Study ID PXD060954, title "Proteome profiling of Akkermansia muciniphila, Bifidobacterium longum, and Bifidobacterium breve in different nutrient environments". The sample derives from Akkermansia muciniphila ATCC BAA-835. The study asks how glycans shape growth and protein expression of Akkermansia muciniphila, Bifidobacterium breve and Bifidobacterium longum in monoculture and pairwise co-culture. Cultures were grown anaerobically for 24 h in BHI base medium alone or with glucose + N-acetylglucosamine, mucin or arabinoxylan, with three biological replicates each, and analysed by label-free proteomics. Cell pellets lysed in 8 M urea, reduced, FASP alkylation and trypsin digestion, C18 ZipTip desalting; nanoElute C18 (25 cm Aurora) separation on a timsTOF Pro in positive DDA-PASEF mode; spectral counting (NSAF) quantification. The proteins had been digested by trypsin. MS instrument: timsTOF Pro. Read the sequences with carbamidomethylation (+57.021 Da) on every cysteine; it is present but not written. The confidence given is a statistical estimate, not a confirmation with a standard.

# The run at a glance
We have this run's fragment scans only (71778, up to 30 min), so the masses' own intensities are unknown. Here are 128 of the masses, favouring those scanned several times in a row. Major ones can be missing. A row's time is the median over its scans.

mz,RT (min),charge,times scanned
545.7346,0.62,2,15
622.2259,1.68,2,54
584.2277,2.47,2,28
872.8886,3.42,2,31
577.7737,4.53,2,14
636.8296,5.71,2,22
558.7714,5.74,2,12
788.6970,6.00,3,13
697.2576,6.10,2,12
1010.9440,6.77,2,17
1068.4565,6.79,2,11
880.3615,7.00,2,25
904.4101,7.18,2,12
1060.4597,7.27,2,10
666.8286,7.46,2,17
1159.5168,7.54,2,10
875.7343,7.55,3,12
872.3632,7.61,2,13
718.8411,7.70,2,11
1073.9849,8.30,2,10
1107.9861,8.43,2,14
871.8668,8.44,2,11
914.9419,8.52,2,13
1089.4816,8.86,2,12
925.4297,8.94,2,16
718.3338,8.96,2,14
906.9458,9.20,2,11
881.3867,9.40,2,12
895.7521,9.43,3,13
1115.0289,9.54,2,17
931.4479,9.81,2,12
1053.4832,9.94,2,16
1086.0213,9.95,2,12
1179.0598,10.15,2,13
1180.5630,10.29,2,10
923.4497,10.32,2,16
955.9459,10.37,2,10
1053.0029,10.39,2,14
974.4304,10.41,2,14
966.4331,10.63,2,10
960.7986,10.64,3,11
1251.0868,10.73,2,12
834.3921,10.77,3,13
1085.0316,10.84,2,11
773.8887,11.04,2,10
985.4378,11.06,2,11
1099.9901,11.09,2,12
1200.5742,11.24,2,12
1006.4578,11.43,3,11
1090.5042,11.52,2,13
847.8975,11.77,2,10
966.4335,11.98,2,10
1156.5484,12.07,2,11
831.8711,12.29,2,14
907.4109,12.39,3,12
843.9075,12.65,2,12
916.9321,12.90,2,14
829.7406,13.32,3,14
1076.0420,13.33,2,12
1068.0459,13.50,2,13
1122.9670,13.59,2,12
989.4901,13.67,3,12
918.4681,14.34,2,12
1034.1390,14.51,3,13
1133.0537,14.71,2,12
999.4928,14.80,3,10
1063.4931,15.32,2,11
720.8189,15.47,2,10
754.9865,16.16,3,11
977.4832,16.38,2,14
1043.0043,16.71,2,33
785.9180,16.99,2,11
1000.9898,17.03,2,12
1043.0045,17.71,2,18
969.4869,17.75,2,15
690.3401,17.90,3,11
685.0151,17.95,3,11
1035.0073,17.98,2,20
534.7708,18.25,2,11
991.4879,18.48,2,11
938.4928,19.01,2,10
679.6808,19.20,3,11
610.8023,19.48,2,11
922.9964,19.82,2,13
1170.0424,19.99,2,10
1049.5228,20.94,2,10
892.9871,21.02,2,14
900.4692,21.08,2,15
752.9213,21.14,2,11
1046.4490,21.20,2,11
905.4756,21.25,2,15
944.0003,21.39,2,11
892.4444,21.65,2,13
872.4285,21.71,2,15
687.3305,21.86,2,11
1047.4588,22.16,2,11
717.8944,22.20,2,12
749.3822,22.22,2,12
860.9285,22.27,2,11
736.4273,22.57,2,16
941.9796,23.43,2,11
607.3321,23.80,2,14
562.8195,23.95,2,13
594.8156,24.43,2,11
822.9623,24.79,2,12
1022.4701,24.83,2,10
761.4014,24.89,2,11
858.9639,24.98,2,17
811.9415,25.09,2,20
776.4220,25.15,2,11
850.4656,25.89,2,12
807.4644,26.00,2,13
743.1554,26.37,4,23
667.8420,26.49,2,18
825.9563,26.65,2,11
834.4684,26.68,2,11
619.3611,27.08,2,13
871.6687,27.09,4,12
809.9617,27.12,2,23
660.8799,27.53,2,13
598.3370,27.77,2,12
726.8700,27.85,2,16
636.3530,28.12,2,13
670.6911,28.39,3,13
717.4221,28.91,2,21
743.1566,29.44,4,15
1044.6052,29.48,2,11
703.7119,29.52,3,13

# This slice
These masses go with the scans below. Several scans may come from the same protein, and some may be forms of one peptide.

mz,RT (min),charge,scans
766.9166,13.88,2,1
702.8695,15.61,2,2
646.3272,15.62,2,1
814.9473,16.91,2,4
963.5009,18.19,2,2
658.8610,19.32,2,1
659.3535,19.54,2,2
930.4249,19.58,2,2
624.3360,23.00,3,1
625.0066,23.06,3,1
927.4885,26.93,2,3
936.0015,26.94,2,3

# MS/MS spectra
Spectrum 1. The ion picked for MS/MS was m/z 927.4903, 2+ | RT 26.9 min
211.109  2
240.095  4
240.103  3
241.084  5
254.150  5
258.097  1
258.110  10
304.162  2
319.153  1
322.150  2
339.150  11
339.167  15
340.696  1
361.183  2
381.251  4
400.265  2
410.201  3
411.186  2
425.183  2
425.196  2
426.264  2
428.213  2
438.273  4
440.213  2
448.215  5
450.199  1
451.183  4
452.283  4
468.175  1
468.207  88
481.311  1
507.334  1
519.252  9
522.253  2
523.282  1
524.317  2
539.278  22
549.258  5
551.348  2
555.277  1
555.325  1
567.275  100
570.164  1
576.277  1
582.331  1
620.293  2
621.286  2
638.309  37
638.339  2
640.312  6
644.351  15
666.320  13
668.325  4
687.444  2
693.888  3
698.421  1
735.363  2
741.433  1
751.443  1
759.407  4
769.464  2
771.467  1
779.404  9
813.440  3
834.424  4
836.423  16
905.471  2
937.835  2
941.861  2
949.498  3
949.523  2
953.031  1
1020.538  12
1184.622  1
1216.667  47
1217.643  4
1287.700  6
Labelled peaks: {"304.162": "y2", "361.183": "y3", "448.215": "y4", "519.252": "y5", "666.320": "y6", "779.404": "y7", "836.423": "y8", "949.498": "y9", "1020.538": "y10", "1216.667": "y12", "1287.700": "y13", "644.351": "y13²⁺", "693.888": "y14²⁺", "211.109": "b2", "339.167": "b3", "468.207": "b4", "567.275": "b5", "638.309": "b6", "735.363": "b7", "834.424": "b8", "905.471": "b9", "813.440": "y16-H2O²⁺", "450.199": "b4-H2O", "451.183": "b4-NH3", "549.258": "b5-H2O", "620.293": "b6-H2O", "621.286": "b6-NH3", "440.213": "a4", "539.278": "a5", "240.095": "internal QE-H2O", "258.110": "internal QE", "381.251": "internal PVAL", "428.213": "internal QEVA"}
Leading candidate: [-17.0265]-QVQEVAPVALGIFASGER
Conf.: secure
Next best: nothing close
From: Uncharacterized protein (Amuc_0476, B2UNU4)

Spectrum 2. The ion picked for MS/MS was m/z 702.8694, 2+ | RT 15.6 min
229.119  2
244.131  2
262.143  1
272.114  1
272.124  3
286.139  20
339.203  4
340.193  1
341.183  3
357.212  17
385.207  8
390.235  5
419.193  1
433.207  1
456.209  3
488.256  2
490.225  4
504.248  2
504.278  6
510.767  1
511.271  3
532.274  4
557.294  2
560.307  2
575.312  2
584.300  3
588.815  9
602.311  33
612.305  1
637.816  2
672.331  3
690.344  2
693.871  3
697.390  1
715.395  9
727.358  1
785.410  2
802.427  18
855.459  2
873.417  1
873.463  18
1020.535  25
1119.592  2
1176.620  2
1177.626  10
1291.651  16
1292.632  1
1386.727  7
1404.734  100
Labelled peaks: {"262.143": "y2", "390.235": "y3", "602.311": "y5", "715.395": "y6", "802.427": "y7", "873.463": "y8", "1020.535": "y9", "510.767": "y9²⁺", "1119.592": "y10", "560.307": "y10²⁺", "1176.620": "y11", "588.815": "y11²⁺", "1291.651": "y12", "229.119": "b2", "286.139": "b3", "385.207": "b4", "532.274": "b5", "690.344": "b7", "244.131": "y2-H2O", "584.300": "y5-H2O", "697.390": "y6-H2O", "855.459": "y8-H2O", "637.816": "y12-NH3²⁺", "672.331": "b7-H2O", "785.410": "b8-H2O", "357.212": "a4", "504.278": "a5", "693.871": "parent-H2O²⁺", "1404.734": "parent", "272.124": "internal DGV", "341.183": "internal PDK", "419.193": "internal DGVF", "456.209": "internal PDKD"}
Leading candidate: IDGVFASLPDKDK
Conf.: secure
Next best: nothing close
From: Uncharacterized protein (Amuc_0476, B2UNU4)

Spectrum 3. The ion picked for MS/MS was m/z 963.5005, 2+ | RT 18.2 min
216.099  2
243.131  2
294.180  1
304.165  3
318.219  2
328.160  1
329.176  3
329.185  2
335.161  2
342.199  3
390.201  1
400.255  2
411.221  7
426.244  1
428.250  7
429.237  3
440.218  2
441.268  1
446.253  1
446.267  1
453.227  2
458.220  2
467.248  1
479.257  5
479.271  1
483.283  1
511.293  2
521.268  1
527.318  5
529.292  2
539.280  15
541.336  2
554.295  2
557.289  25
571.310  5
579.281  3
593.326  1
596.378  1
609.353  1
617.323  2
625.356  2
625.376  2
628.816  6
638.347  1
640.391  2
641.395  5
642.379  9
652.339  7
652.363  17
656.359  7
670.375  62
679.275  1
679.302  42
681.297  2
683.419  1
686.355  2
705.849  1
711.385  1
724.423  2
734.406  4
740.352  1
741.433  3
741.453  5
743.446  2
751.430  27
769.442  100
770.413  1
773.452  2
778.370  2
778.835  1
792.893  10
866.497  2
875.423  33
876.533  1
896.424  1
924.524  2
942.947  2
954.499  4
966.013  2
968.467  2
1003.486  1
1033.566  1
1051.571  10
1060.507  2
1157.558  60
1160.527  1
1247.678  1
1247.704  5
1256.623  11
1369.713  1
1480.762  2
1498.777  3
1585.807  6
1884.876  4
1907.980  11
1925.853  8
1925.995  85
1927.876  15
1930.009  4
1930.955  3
Labelled peaks: {"304.165": "y2", "679.302": "y5", "778.370": "y6", "875.423": "y7", "1003.486": "y8", "1060.507": "y9", "1157.558": "y10", "579.281": "y10²⁺", "1256.623": "y11", "628.816": "y11²⁺", "1369.713": "y12", "792.893": "y14²⁺", "243.131": "b2", "342.199": "b3", "429.237": "b4", "557.289": "b5", "670.375": "b6", "769.442": "b7", "866.497": "b8", "1051.571": "b10", "1247.704": "b12", "1480.762": "y13-NH3", "411.221": "b4-H2O", "539.280": "b5-H2O", "652.363": "b6-H2O", "751.430": "b7-H2O", "1033.566": "b10-H2O", "642.379": "a6", "741.453": "a7", "954.499": "parent-H2O²⁺", "1925.995": "parent", "216.099": "internal SQ", "294.180": "internal PVP", "428.250": "internal LVSQ", "479.257": "internal PGQPV"}
Leading candidate: ELVSQIVPGQPVPYDER
Conf.: secure
Next best: nothing close
From: Uncharacterized protein (Amuc_0476, B2UNU4)

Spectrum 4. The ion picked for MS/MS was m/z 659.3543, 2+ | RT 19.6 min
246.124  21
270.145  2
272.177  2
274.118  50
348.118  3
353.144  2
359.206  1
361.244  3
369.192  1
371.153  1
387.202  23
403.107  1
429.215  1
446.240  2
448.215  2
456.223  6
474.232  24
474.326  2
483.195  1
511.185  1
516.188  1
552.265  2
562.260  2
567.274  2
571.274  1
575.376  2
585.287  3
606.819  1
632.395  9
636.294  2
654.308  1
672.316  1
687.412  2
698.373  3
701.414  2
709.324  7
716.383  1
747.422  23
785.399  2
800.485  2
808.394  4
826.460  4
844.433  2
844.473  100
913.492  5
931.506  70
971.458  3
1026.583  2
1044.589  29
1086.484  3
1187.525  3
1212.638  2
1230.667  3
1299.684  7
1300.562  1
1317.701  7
Labelled peaks: {"361.244": "y3", "474.326": "y4", "575.376": "y5", "632.395": "y6", "747.422": "y7", "844.473": "y8", "931.506": "y9", "1044.589": "y10", "1230.667": "y11", "274.118": "b2", "387.202": "b3", "474.232": "b4", "826.460": "y8-H2O", "913.492": "y9-H2O", "1026.583": "y10-H2O", "369.192": "b3-H2O", "456.223": "b4-H2O", "246.124": "a2", "359.206": "a3", "446.240": "a4", "1317.701": "parent", "371.153": "internal PN[+0.9840]GT", "585.287": "internal PN[+0.9840]GTLT"}
Leading candidate: SWISPN[+0.9840]GTLTLK
Conf.: secure
Next best: nothing close
From: Uncharacterized protein (Amuc_0476, B2UNU4)

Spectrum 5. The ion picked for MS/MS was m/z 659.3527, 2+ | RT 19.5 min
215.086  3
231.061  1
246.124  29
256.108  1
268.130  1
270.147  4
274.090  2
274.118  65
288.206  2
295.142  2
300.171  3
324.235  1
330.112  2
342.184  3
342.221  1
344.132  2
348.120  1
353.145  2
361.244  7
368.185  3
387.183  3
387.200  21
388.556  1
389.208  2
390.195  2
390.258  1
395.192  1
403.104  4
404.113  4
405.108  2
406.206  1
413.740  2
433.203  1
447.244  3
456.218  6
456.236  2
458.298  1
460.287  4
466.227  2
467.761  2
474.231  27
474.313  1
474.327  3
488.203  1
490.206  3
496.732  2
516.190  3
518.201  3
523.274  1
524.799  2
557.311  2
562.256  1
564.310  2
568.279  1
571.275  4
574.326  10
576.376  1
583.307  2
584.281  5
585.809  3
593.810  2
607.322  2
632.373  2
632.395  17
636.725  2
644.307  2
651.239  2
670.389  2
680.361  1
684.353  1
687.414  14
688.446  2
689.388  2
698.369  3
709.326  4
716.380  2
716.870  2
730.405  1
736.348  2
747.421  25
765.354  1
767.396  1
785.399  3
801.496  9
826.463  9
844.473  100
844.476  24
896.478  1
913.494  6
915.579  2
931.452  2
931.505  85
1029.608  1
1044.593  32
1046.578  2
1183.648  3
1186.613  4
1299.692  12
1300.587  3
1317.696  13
Same precursor as scan 4 and at about the same time. The peaks in common include that scan's b4, y3, y4, y6, y7, y8, y9 and y10.
Labelled peaks: {"361.244": "y3", "474.327": "y4", "632.395": "y6", "747.421": "y7", "844.476": "y8", "931.505": "y9", "1044.593": "y10", "274.118": "b2", "387.200": "b3", "474.231": "b4", "730.405": "y7-NH3", "826.463": "y8-H2O", "413.740": "y8-H2O²⁺", "913.494": "y9-H2O", "607.322": "y11-NH3²⁺", "256.108": "b2-H2O", "456.218": "b4-H2O", "246.124": "a2", "1317.696": "parent", "300.171": "internal WI", "387.183": "internal N[+0.9840]GTL"}
Leading candidate: SWISPN[+0.9840]GTLTLK
Conf.: secure
Next best: nothing close
From: Uncharacterized protein (Amuc_0476, B2UNU4)

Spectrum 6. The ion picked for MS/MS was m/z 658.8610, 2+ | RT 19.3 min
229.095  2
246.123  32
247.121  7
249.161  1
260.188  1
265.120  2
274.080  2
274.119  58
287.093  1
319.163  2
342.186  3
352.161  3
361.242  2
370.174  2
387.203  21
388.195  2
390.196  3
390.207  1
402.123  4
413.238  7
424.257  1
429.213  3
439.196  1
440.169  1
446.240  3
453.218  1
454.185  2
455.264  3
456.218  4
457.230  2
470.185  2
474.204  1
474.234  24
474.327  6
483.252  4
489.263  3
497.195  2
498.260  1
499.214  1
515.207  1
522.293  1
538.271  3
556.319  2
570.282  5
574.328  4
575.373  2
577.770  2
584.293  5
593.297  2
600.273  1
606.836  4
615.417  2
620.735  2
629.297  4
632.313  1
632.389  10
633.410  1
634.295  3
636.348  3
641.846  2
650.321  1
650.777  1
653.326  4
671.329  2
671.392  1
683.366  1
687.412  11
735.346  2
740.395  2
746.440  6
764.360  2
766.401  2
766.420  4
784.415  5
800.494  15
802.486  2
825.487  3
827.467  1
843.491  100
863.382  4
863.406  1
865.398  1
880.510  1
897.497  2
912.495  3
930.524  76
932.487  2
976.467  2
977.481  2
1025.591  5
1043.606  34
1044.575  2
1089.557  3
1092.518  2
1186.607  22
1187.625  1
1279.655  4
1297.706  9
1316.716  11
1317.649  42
Compared with scan 5, this peptide measures about 0.98 Da lighter. The peaks in common include that scan's b2, b3, b4, y3, y4 and y6. Shifted by that mass: scan 5's y7 to 746.440, y8 to 843.491, y9 to 930.524, y10 to 1043.606.
Labelled peaks: {"361.242": "y3", "474.327": "y4", "575.373": "y5", "632.389": "y6", "746.440": "y7", "843.491": "y8", "930.524": "y9", "1043.606": "y10", "274.119": "b2", "387.203": "b3", "474.234": "b4", "825.487": "y8-H2O", "413.238": "y8-H2O²⁺", "1025.591": "y10-H2O", "606.836": "y11-NH3²⁺", "456.218": "b4-H2O", "246.123": "a2", "446.240": "a4", "1316.716": "parent", "370.174": "internal PNGT", "483.252": "internal PNGTL"}
Leading candidate: SWISPNGTLTLK
Conf.: secure
Next best: nothing close
From: Uncharacterized protein (Amuc_0476, B2UNU4)
Likely interfering peptide: MPILENMVAGDK/2 at m/z 659.33, with y3 319.163, b3 342.186, y4 390.196, b4 455.264, y5 489.263, y10 1089.557, y11 1186.607

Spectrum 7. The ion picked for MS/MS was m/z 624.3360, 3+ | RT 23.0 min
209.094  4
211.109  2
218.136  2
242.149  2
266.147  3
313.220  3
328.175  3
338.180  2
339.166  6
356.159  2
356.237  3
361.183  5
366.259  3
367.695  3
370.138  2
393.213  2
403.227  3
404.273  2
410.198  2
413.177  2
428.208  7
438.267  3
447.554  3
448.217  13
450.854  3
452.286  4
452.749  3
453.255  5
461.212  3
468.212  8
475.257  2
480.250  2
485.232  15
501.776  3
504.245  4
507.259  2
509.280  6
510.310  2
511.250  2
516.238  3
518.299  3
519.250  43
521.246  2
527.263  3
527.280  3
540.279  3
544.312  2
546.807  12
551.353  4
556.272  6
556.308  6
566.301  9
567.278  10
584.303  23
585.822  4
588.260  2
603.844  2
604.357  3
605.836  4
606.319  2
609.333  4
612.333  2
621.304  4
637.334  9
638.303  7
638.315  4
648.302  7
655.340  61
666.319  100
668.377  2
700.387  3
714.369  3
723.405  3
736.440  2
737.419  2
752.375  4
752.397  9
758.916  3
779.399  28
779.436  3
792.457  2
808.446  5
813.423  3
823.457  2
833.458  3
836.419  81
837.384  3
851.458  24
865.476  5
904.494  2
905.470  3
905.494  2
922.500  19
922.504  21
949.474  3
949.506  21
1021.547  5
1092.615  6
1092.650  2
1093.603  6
Against scan 1, the neutral mass is about 17.02 Da heavier. Shared peaks include scan 1's y3, y4, y5, y6, y7, y8 and y9. Shifted by that mass: that scan's b4 to 485.232, b5 to 584.303, b6 to 655.340, b7 to 752.397, b8 to 851.458.
Labelled peaks: {"361.183": "y3", "448.217": "y4", "519.250": "y5", "666.319": "y6", "779.399": "y7", "836.419": "y8", "949.506": "y9", "475.257": "y9²⁺", "485.232": "b4", "584.303": "b5", "655.340": "b6", "752.397": "b7", "851.458": "b8", "922.500": "b9", "1092.615": "b11", "648.302": "y6-H2O", "410.198": "y8-NH3²⁺", "501.776": "y10-H2O²⁺", "813.423": "y16-H2O²⁺", "211.109": "b2-NH3", "338.180": "b3-H2O", "339.166": "b3-NH3", "468.212": "b4-NH3", "566.301": "b5-H2O", "567.278": "b5-NH3", "637.334": "b6-H2O", "638.315": "b6-NH3", "833.458": "b8-H2O", "904.494": "b9-H2O", "905.470": "b9-NH3", "556.308": "a5", "242.149": "internal ALG", "438.267": "internal PVALG", "551.353": "internal PVALGI", "905.494": "b9-H2O M+1"}
Leading candidate: QVQEVAPVALGIFASGER
Conf.: secure
Next best: nothing close
From: Uncharacterized protein (Amuc_0476, B2UNU4)

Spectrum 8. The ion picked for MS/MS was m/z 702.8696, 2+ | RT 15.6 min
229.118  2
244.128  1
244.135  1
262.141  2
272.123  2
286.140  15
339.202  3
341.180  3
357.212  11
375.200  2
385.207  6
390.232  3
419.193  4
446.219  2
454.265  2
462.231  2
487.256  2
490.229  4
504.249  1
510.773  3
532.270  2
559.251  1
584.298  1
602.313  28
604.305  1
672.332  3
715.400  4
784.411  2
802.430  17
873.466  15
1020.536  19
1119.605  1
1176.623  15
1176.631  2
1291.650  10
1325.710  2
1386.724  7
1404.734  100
The same precursor as scan 2 and at about the same time. The peaks in common include scan 2's y6, y7, y8, y9, y9²⁺, y10, y11 and y12.
Labelled peaks: {"262.141": "y2", "390.232": "y3", "602.313": "y5", "715.400": "y6", "802.430": "y7", "873.466": "y8", "1020.536": "y9", "510.773": "y9²⁺", "1119.605": "y10", "1176.623": "y11", "1291.650": "y12", "229.118": "b2", "286.140": "b3", "385.207": "b4", "532.270": "b5", "244.128": "y2-H2O", "487.256": "y4-H2O", "584.298": "y5-H2O", "784.411": "y7-H2O", "672.332": "b7-H2O", "357.212": "a4", "1404.734": "parent", "272.123": "internal DGV", "341.180": "internal PDK", "375.200": "internal GVFA", "419.193": "internal DGVF", "454.265": "internal LPDK"}
Leading candidate: IDGVFASLPDKDK
Conf.: secure
Next best: nothing close
From: Uncharacterized protein (Amuc_0476, B2UNU4)

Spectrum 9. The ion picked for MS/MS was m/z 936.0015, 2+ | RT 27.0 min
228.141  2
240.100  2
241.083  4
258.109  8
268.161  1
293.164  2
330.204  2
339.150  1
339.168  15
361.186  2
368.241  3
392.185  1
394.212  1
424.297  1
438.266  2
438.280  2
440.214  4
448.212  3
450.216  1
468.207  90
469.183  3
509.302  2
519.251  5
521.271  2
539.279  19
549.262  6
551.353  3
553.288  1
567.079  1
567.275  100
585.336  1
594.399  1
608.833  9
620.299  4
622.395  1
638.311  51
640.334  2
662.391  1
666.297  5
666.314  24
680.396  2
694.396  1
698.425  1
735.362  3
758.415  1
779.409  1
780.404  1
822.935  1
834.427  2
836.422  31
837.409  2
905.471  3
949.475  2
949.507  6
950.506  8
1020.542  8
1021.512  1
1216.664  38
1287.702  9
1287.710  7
The same neutral mass as scan 7, at another charge, but 4 min later. Recurring here: scan 7's y3, y4, y5, y6, y7, y8 and y9.
Labelled peaks: {"361.186": "y3", "448.212": "y4", "519.251": "y5", "666.314": "y6", "779.409": "y7", "836.422": "y8", "949.507": "y9", "1020.542": "y10", "1216.664": "y12", "608.833": "y12²⁺", "1287.702": "y13", "758.415": "y15²⁺", "339.168": "b3-NH3", "468.207": "b4-NH3", "567.275": "b5-NH3", "638.311": "b6-NH3", "735.362": "b7-NH3", "834.427": "b8-NH3", "905.471": "b9-NH3", "258.109": "internal QE", "438.266": "internal PVALG", "551.353": "internal PVALGI"}
Leading candidate: QVQEVAPVALGIFASGER
Conf.: secure
Next best: nothing close
From: Uncharacterized protein (Amuc_0476, B2UNU4)

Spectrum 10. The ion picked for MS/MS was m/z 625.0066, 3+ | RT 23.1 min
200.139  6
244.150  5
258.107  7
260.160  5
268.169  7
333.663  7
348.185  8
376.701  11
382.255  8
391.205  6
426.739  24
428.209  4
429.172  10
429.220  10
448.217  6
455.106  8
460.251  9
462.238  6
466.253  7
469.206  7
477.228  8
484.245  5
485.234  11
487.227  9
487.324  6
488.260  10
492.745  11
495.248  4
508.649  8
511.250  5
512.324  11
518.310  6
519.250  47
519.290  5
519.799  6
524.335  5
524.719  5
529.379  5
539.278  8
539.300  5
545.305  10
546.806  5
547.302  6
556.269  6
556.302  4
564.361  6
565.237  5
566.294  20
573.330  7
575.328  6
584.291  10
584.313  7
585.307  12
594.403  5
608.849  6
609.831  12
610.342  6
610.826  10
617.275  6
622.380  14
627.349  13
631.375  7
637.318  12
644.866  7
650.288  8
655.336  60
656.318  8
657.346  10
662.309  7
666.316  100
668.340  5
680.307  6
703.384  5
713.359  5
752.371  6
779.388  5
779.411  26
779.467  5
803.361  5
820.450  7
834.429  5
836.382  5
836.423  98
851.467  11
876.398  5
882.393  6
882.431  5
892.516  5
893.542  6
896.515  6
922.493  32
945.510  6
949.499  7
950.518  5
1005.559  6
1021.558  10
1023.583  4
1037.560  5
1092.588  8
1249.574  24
Labelled peaks: {"448.217": "y4", "519.250": "y5", "666.316": "y6", "333.663": "y6²⁺", "779.411": "y7", "836.423": "y8", "949.499": "y9", "608.849": "y12²⁺", "485.234": "b4", "584.313": "b5", "655.336": "b6", "851.467": "b8", "922.493": "b9", "1092.588": "b11", "466.253": "y9-H2O²⁺", "566.294": "b5-H2O", "637.318": "b6-H2O", "834.429": "b8-NH3", "200.139": "a2", "258.107": "internal QE", "428.209": "internal QEVA"}
Leading candidate: QVQEVAPVALGIFASGER picked at isotope +2
Conf.: secure
Next best: nothing close
From: Uncharacterized protein (Amuc_0476, B2UNU4)

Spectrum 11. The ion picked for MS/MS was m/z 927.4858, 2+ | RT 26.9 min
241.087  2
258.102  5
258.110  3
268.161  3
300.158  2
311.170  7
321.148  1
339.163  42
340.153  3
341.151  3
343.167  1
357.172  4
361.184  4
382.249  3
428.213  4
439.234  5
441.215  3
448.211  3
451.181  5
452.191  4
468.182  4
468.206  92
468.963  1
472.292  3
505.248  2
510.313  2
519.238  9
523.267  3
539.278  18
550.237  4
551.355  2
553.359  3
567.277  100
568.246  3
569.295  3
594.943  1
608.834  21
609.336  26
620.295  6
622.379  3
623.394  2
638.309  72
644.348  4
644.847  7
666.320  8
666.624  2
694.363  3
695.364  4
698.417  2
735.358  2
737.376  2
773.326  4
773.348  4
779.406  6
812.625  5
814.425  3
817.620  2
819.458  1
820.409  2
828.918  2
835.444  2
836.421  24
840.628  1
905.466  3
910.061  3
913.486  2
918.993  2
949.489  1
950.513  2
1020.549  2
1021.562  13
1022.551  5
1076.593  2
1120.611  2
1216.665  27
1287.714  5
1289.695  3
The same precursor as scan 1 and at about the same time. The peaks in common include scan 1's y6, y7, y8, y9, y10, y12, y13 and y13²⁺.
Labelled peaks: {"361.184": "y3", "448.211": "y4", "666.320": "y6", "779.406": "y7", "836.421": "y8", "949.489": "y9", "1020.549": "y10", "1216.665": "y12", "608.834": "y12²⁺", "1287.714": "y13", "644.348": "y13²⁺", "339.163": "b3", "468.206": "b4", "567.277": "b5", "638.309": "b6", "735.358": "b7", "905.466": "b9", "343.167": "y3-H2O", "321.148": "b3-H2O", "451.181": "b4-NH3", "550.237": "b5-NH3", "620.295": "b6-H2O", "311.170": "a3", "539.278": "a5", "918.993": "parent-NH3²⁺", "357.172": "internal VQE", "428.213": "internal QEVA", "551.355": "internal PVALGI", "609.336": "y12²⁺ M+1"}
Leading candidate: [-17.0265]-QVQEVAPVALGIFASGER
Conf.: secure
Next best: nothing close
From: Uncharacterized protein (Amuc_0476, B2UNU4)

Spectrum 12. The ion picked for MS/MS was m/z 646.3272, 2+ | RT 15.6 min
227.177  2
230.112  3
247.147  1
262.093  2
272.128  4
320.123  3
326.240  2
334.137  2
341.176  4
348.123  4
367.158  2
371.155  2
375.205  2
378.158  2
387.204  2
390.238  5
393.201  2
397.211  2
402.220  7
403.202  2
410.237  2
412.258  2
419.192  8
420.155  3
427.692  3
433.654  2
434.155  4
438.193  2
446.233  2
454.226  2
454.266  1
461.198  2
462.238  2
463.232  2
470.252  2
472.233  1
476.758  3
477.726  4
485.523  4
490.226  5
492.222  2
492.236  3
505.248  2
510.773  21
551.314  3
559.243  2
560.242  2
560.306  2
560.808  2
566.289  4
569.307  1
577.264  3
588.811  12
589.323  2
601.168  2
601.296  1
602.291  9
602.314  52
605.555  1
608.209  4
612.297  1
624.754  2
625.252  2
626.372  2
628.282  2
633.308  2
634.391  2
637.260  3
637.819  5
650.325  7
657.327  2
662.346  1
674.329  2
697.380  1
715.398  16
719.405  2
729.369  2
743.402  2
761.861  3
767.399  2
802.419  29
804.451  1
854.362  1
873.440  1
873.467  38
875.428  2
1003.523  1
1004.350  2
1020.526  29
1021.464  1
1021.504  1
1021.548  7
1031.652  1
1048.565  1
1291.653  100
Compared with scan 2, this peptide measures about 113.08 Da lighter. Shared peaks include that scan's y5, y6, y7, y8, y9, y9²⁺, y10²⁺ and y11²⁺. Shifted by that mass: that scan's b4 to 272.128 (b3 here), b5 to 419.192 (b4 here), b7 to 577.264 (b6 here).
Labelled peaks: {"390.238": "y3", "602.314": "y5", "715.398": "y6", "802.419": "y7", "873.467": "y8", "1020.526": "y9", "510.773": "y9²⁺", "560.306": "y10²⁺", "588.811": "y11²⁺", "272.128": "b3", "419.192": "b4", "490.226": "b5", "577.264": "b6", "697.380": "y6-H2O", "393.201": "y7-NH3²⁺", "1003.523": "y9-NH3", "559.243": "b6-H2O", "462.238": "a5", "637.819": "parent-NH3²⁺", "1291.653": "parent", "375.205": "internal GVFA", "454.266": "internal LPDK", "560.808": "y10²⁺ M+1"}
Leading candidate: DGVFASLPDKDK
Conf.: secure
Next best: nothing close
From: Uncharacterized protein (Amuc_0476, B2UNU4)

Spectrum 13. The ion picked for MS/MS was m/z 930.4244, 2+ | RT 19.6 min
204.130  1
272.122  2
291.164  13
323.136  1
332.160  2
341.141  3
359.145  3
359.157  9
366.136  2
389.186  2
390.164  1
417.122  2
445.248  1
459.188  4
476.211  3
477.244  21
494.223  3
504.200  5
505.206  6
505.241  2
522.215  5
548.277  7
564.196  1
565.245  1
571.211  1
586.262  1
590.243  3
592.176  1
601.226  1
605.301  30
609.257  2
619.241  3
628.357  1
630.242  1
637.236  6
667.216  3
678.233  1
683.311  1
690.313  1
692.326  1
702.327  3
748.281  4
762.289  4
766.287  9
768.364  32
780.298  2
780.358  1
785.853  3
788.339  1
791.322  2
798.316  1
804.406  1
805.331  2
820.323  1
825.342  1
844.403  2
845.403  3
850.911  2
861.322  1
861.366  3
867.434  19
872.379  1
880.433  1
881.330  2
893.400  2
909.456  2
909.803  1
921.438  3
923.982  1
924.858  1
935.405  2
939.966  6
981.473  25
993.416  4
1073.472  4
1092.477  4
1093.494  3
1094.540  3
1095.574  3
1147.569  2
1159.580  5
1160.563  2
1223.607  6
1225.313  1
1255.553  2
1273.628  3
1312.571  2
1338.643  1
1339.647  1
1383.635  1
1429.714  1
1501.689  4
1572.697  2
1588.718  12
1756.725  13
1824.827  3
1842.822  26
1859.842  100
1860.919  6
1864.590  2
Labelled peaks: {"291.164": "y3", "477.244": "y4", "548.277": "y5", "605.301": "y6", "768.364": "y7", "867.434": "y8", "981.473": "y9", "1223.607": "y11", "1338.643": "y12", "1501.689": "y13", "1588.718": "y14", "844.403": "y15²⁺", "272.122": "b3", "359.157": "b4", "522.215": "b5", "637.236": "b6", "766.287": "b7", "993.416": "b9", "1092.477": "b10", "1255.553": "b11", "1312.571": "b12", "785.853": "y14-H2O²⁺", "893.400": "y16-NH3²⁺", "341.141": "b4-H2O", "504.200": "b5-H2O", "619.241": "b6-H2O", "748.281": "b7-H2O", "861.366": "b8-H2O", "494.223": "a5", "921.438": "parent-H2O²⁺", "1859.842": "parent", "1339.647": "y12 M+1"}
Leading candidate: GDVSYDELNVYGAWSGK
Conf.: secure
Next best: nothing close
From: Uncharacterized protein (Amuc_0476, B2UNU4)

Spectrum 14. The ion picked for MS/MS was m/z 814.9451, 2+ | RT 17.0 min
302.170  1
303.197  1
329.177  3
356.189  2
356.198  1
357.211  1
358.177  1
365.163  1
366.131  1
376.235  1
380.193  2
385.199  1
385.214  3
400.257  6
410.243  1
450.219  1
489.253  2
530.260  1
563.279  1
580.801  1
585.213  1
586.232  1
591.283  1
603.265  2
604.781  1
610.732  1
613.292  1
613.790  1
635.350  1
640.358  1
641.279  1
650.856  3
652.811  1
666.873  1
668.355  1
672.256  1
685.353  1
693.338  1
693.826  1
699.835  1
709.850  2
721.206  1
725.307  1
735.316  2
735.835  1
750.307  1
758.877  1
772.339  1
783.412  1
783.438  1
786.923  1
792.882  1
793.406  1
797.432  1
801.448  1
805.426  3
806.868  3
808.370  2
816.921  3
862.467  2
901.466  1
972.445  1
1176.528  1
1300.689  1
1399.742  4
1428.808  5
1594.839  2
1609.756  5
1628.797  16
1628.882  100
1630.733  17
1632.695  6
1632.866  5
Labelled peaks: {"303.197": "y3", "400.257": "y4", "805.426": "y7", "862.467": "y8", "1300.689": "y12", "650.856": "y12²⁺", "1428.808": "y13", "329.177": "b3", "668.355": "b6", "640.358": "a6", "1628.882": "parent"}
Leading candidate: AEKPEIVGEYLPVGK
Conf.: uncertain
Next best: nothing close
From: Uncharacterized protein (Amuc_0476, B2UNU4), if the peptide is right

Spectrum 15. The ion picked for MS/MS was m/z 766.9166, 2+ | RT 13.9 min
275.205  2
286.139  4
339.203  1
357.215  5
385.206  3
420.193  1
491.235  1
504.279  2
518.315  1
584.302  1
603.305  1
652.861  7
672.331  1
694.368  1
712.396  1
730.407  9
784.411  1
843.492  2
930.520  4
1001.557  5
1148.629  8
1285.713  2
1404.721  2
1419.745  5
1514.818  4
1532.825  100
Against scan 8, this peptide measures about 128.09 Da heavier. The peaks in common include scan 8's b3 and b4. Shifted by that mass: scan 8's y5 to 730.407 (y6 here), y6 to 843.492 (y7 here), y7 to 930.520 (y8 here), y8 to 1001.557 (y9 here), y9 to 1148.629 (y10 here).
Labelled peaks: {"275.205": "y2", "730.407": "y6", "843.492": "y7", "930.520": "y8", "1001.557": "y9", "1148.629": "y10", "652.861": "y12²⁺", "1419.745": "y13", "286.139": "b3", "385.206": "b4", "603.305": "b6", "712.396": "y6-H2O", "672.331": "b7-H2O", "1532.825": "parent", "584.302": "internal PDKDK"}
Leading candidate: IDGVFASLPDKDKK
Conf.: secure
Next best: nothing close
From: Uncharacterized protein (Amuc_0476, B2UNU4)

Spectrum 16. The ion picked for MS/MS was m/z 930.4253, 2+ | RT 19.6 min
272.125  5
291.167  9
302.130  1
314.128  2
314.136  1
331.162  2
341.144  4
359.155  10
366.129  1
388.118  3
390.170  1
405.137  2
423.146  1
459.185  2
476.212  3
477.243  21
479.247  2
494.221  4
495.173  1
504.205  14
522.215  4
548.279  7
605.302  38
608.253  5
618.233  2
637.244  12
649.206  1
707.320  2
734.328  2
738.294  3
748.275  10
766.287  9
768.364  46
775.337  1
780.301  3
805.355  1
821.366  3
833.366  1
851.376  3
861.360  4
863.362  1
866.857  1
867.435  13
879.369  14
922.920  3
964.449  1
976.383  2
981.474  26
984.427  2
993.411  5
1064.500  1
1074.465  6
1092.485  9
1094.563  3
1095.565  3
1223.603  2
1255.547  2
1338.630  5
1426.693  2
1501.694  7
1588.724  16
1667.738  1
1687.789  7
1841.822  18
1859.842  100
The same precursor as scan 13 and at about the same time. Recurring here: scan 13's y6, y7, y8, y9, y11, y12, y13 and y14.
Labelled peaks: {"291.167": "y3", "477.243": "y4", "548.279": "y5", "605.302": "y6", "768.364": "y7", "867.435": "y8", "981.474": "y9", "1094.563": "y10", "1223.603": "y11", "1338.630": "y12", "1501.694": "y13", "1588.724": "y14", "1687.789": "y15", "272.125": "b3", "359.155": "b4", "522.215": "b5", "637.244": "b6", "766.287": "b7", "879.369": "b8", "993.411": "b9", "1092.485": "b10", "1255.547": "b11", "964.449": "y9-NH3", "341.144": "b4-H2O", "504.205": "b5-H2O", "748.275": "b7-H2O", "861.360": "b8-H2O", "976.383": "b9-NH3", "1074.465": "b10-H2O", "331.162": "a4", "494.221": "a5", "738.294": "a7", "851.376": "a8", "1859.842": "parent", "366.129": "internal SYD", "495.173": "internal SYDE", "1095.565": "y10 M+1"}
Leading candidate: GDVSYDELNVYGAWSGK
Conf.: secure
Next best: nothing close
From: Uncharacterized protein (Amuc_0476, B2UNU4)

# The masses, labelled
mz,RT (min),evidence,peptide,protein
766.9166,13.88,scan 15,IDGVFASLPDKDKK,Uncharacterized protein (B2UNU4)
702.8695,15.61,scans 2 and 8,IDGVFASLPDKDK,Uncharacterized protein (B2UNU4)
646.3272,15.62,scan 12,DGVFASLPDKDK,Uncharacterized protein (B2UNU4)
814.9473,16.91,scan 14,AEKPEIVGEYLPVGK (only a guess),"Uncharacterized protein (B2UNU4), if the peptide is right"
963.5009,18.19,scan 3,ELVSQIVPGQPVPYDER,Uncharacterized protein (B2UNU4)
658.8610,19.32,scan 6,SWISPNGTLTLK,Uncharacterized protein (B2UNU4)
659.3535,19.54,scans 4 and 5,SWISPN[+0.9840]GTLTLK,Uncharacterized protein (B2UNU4)
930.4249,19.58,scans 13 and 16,GDVSYDELNVYGAWSGK,Uncharacterized protein (B2UNU4)
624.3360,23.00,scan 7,QVQEVAPVALGIFASGER,Uncharacterized protein (B2UNU4)
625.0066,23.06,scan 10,QVQEVAPVALGIFASGER picked at isotope +2,Uncharacterized protein (B2UNU4)
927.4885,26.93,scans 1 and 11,[-17.0265]-QVQEVAPVALGIFASGER,Uncharacterized protein (B2UNU4)
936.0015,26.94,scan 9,QVQEVAPVALGIFASGER,Uncharacterized protein (B2UNU4)

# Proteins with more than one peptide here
- Scans 1, 2, 3, 4, 5, 6, 7, 8, 9, 10, 11, 12, 13, 15 and 16: 7 peptides of Uncharacterized protein (Amuc_0476, B2UNU4). These scans cover residues 110-140, 159-176 and 203-231 of its 304 residues. Scan 14 may belong here too.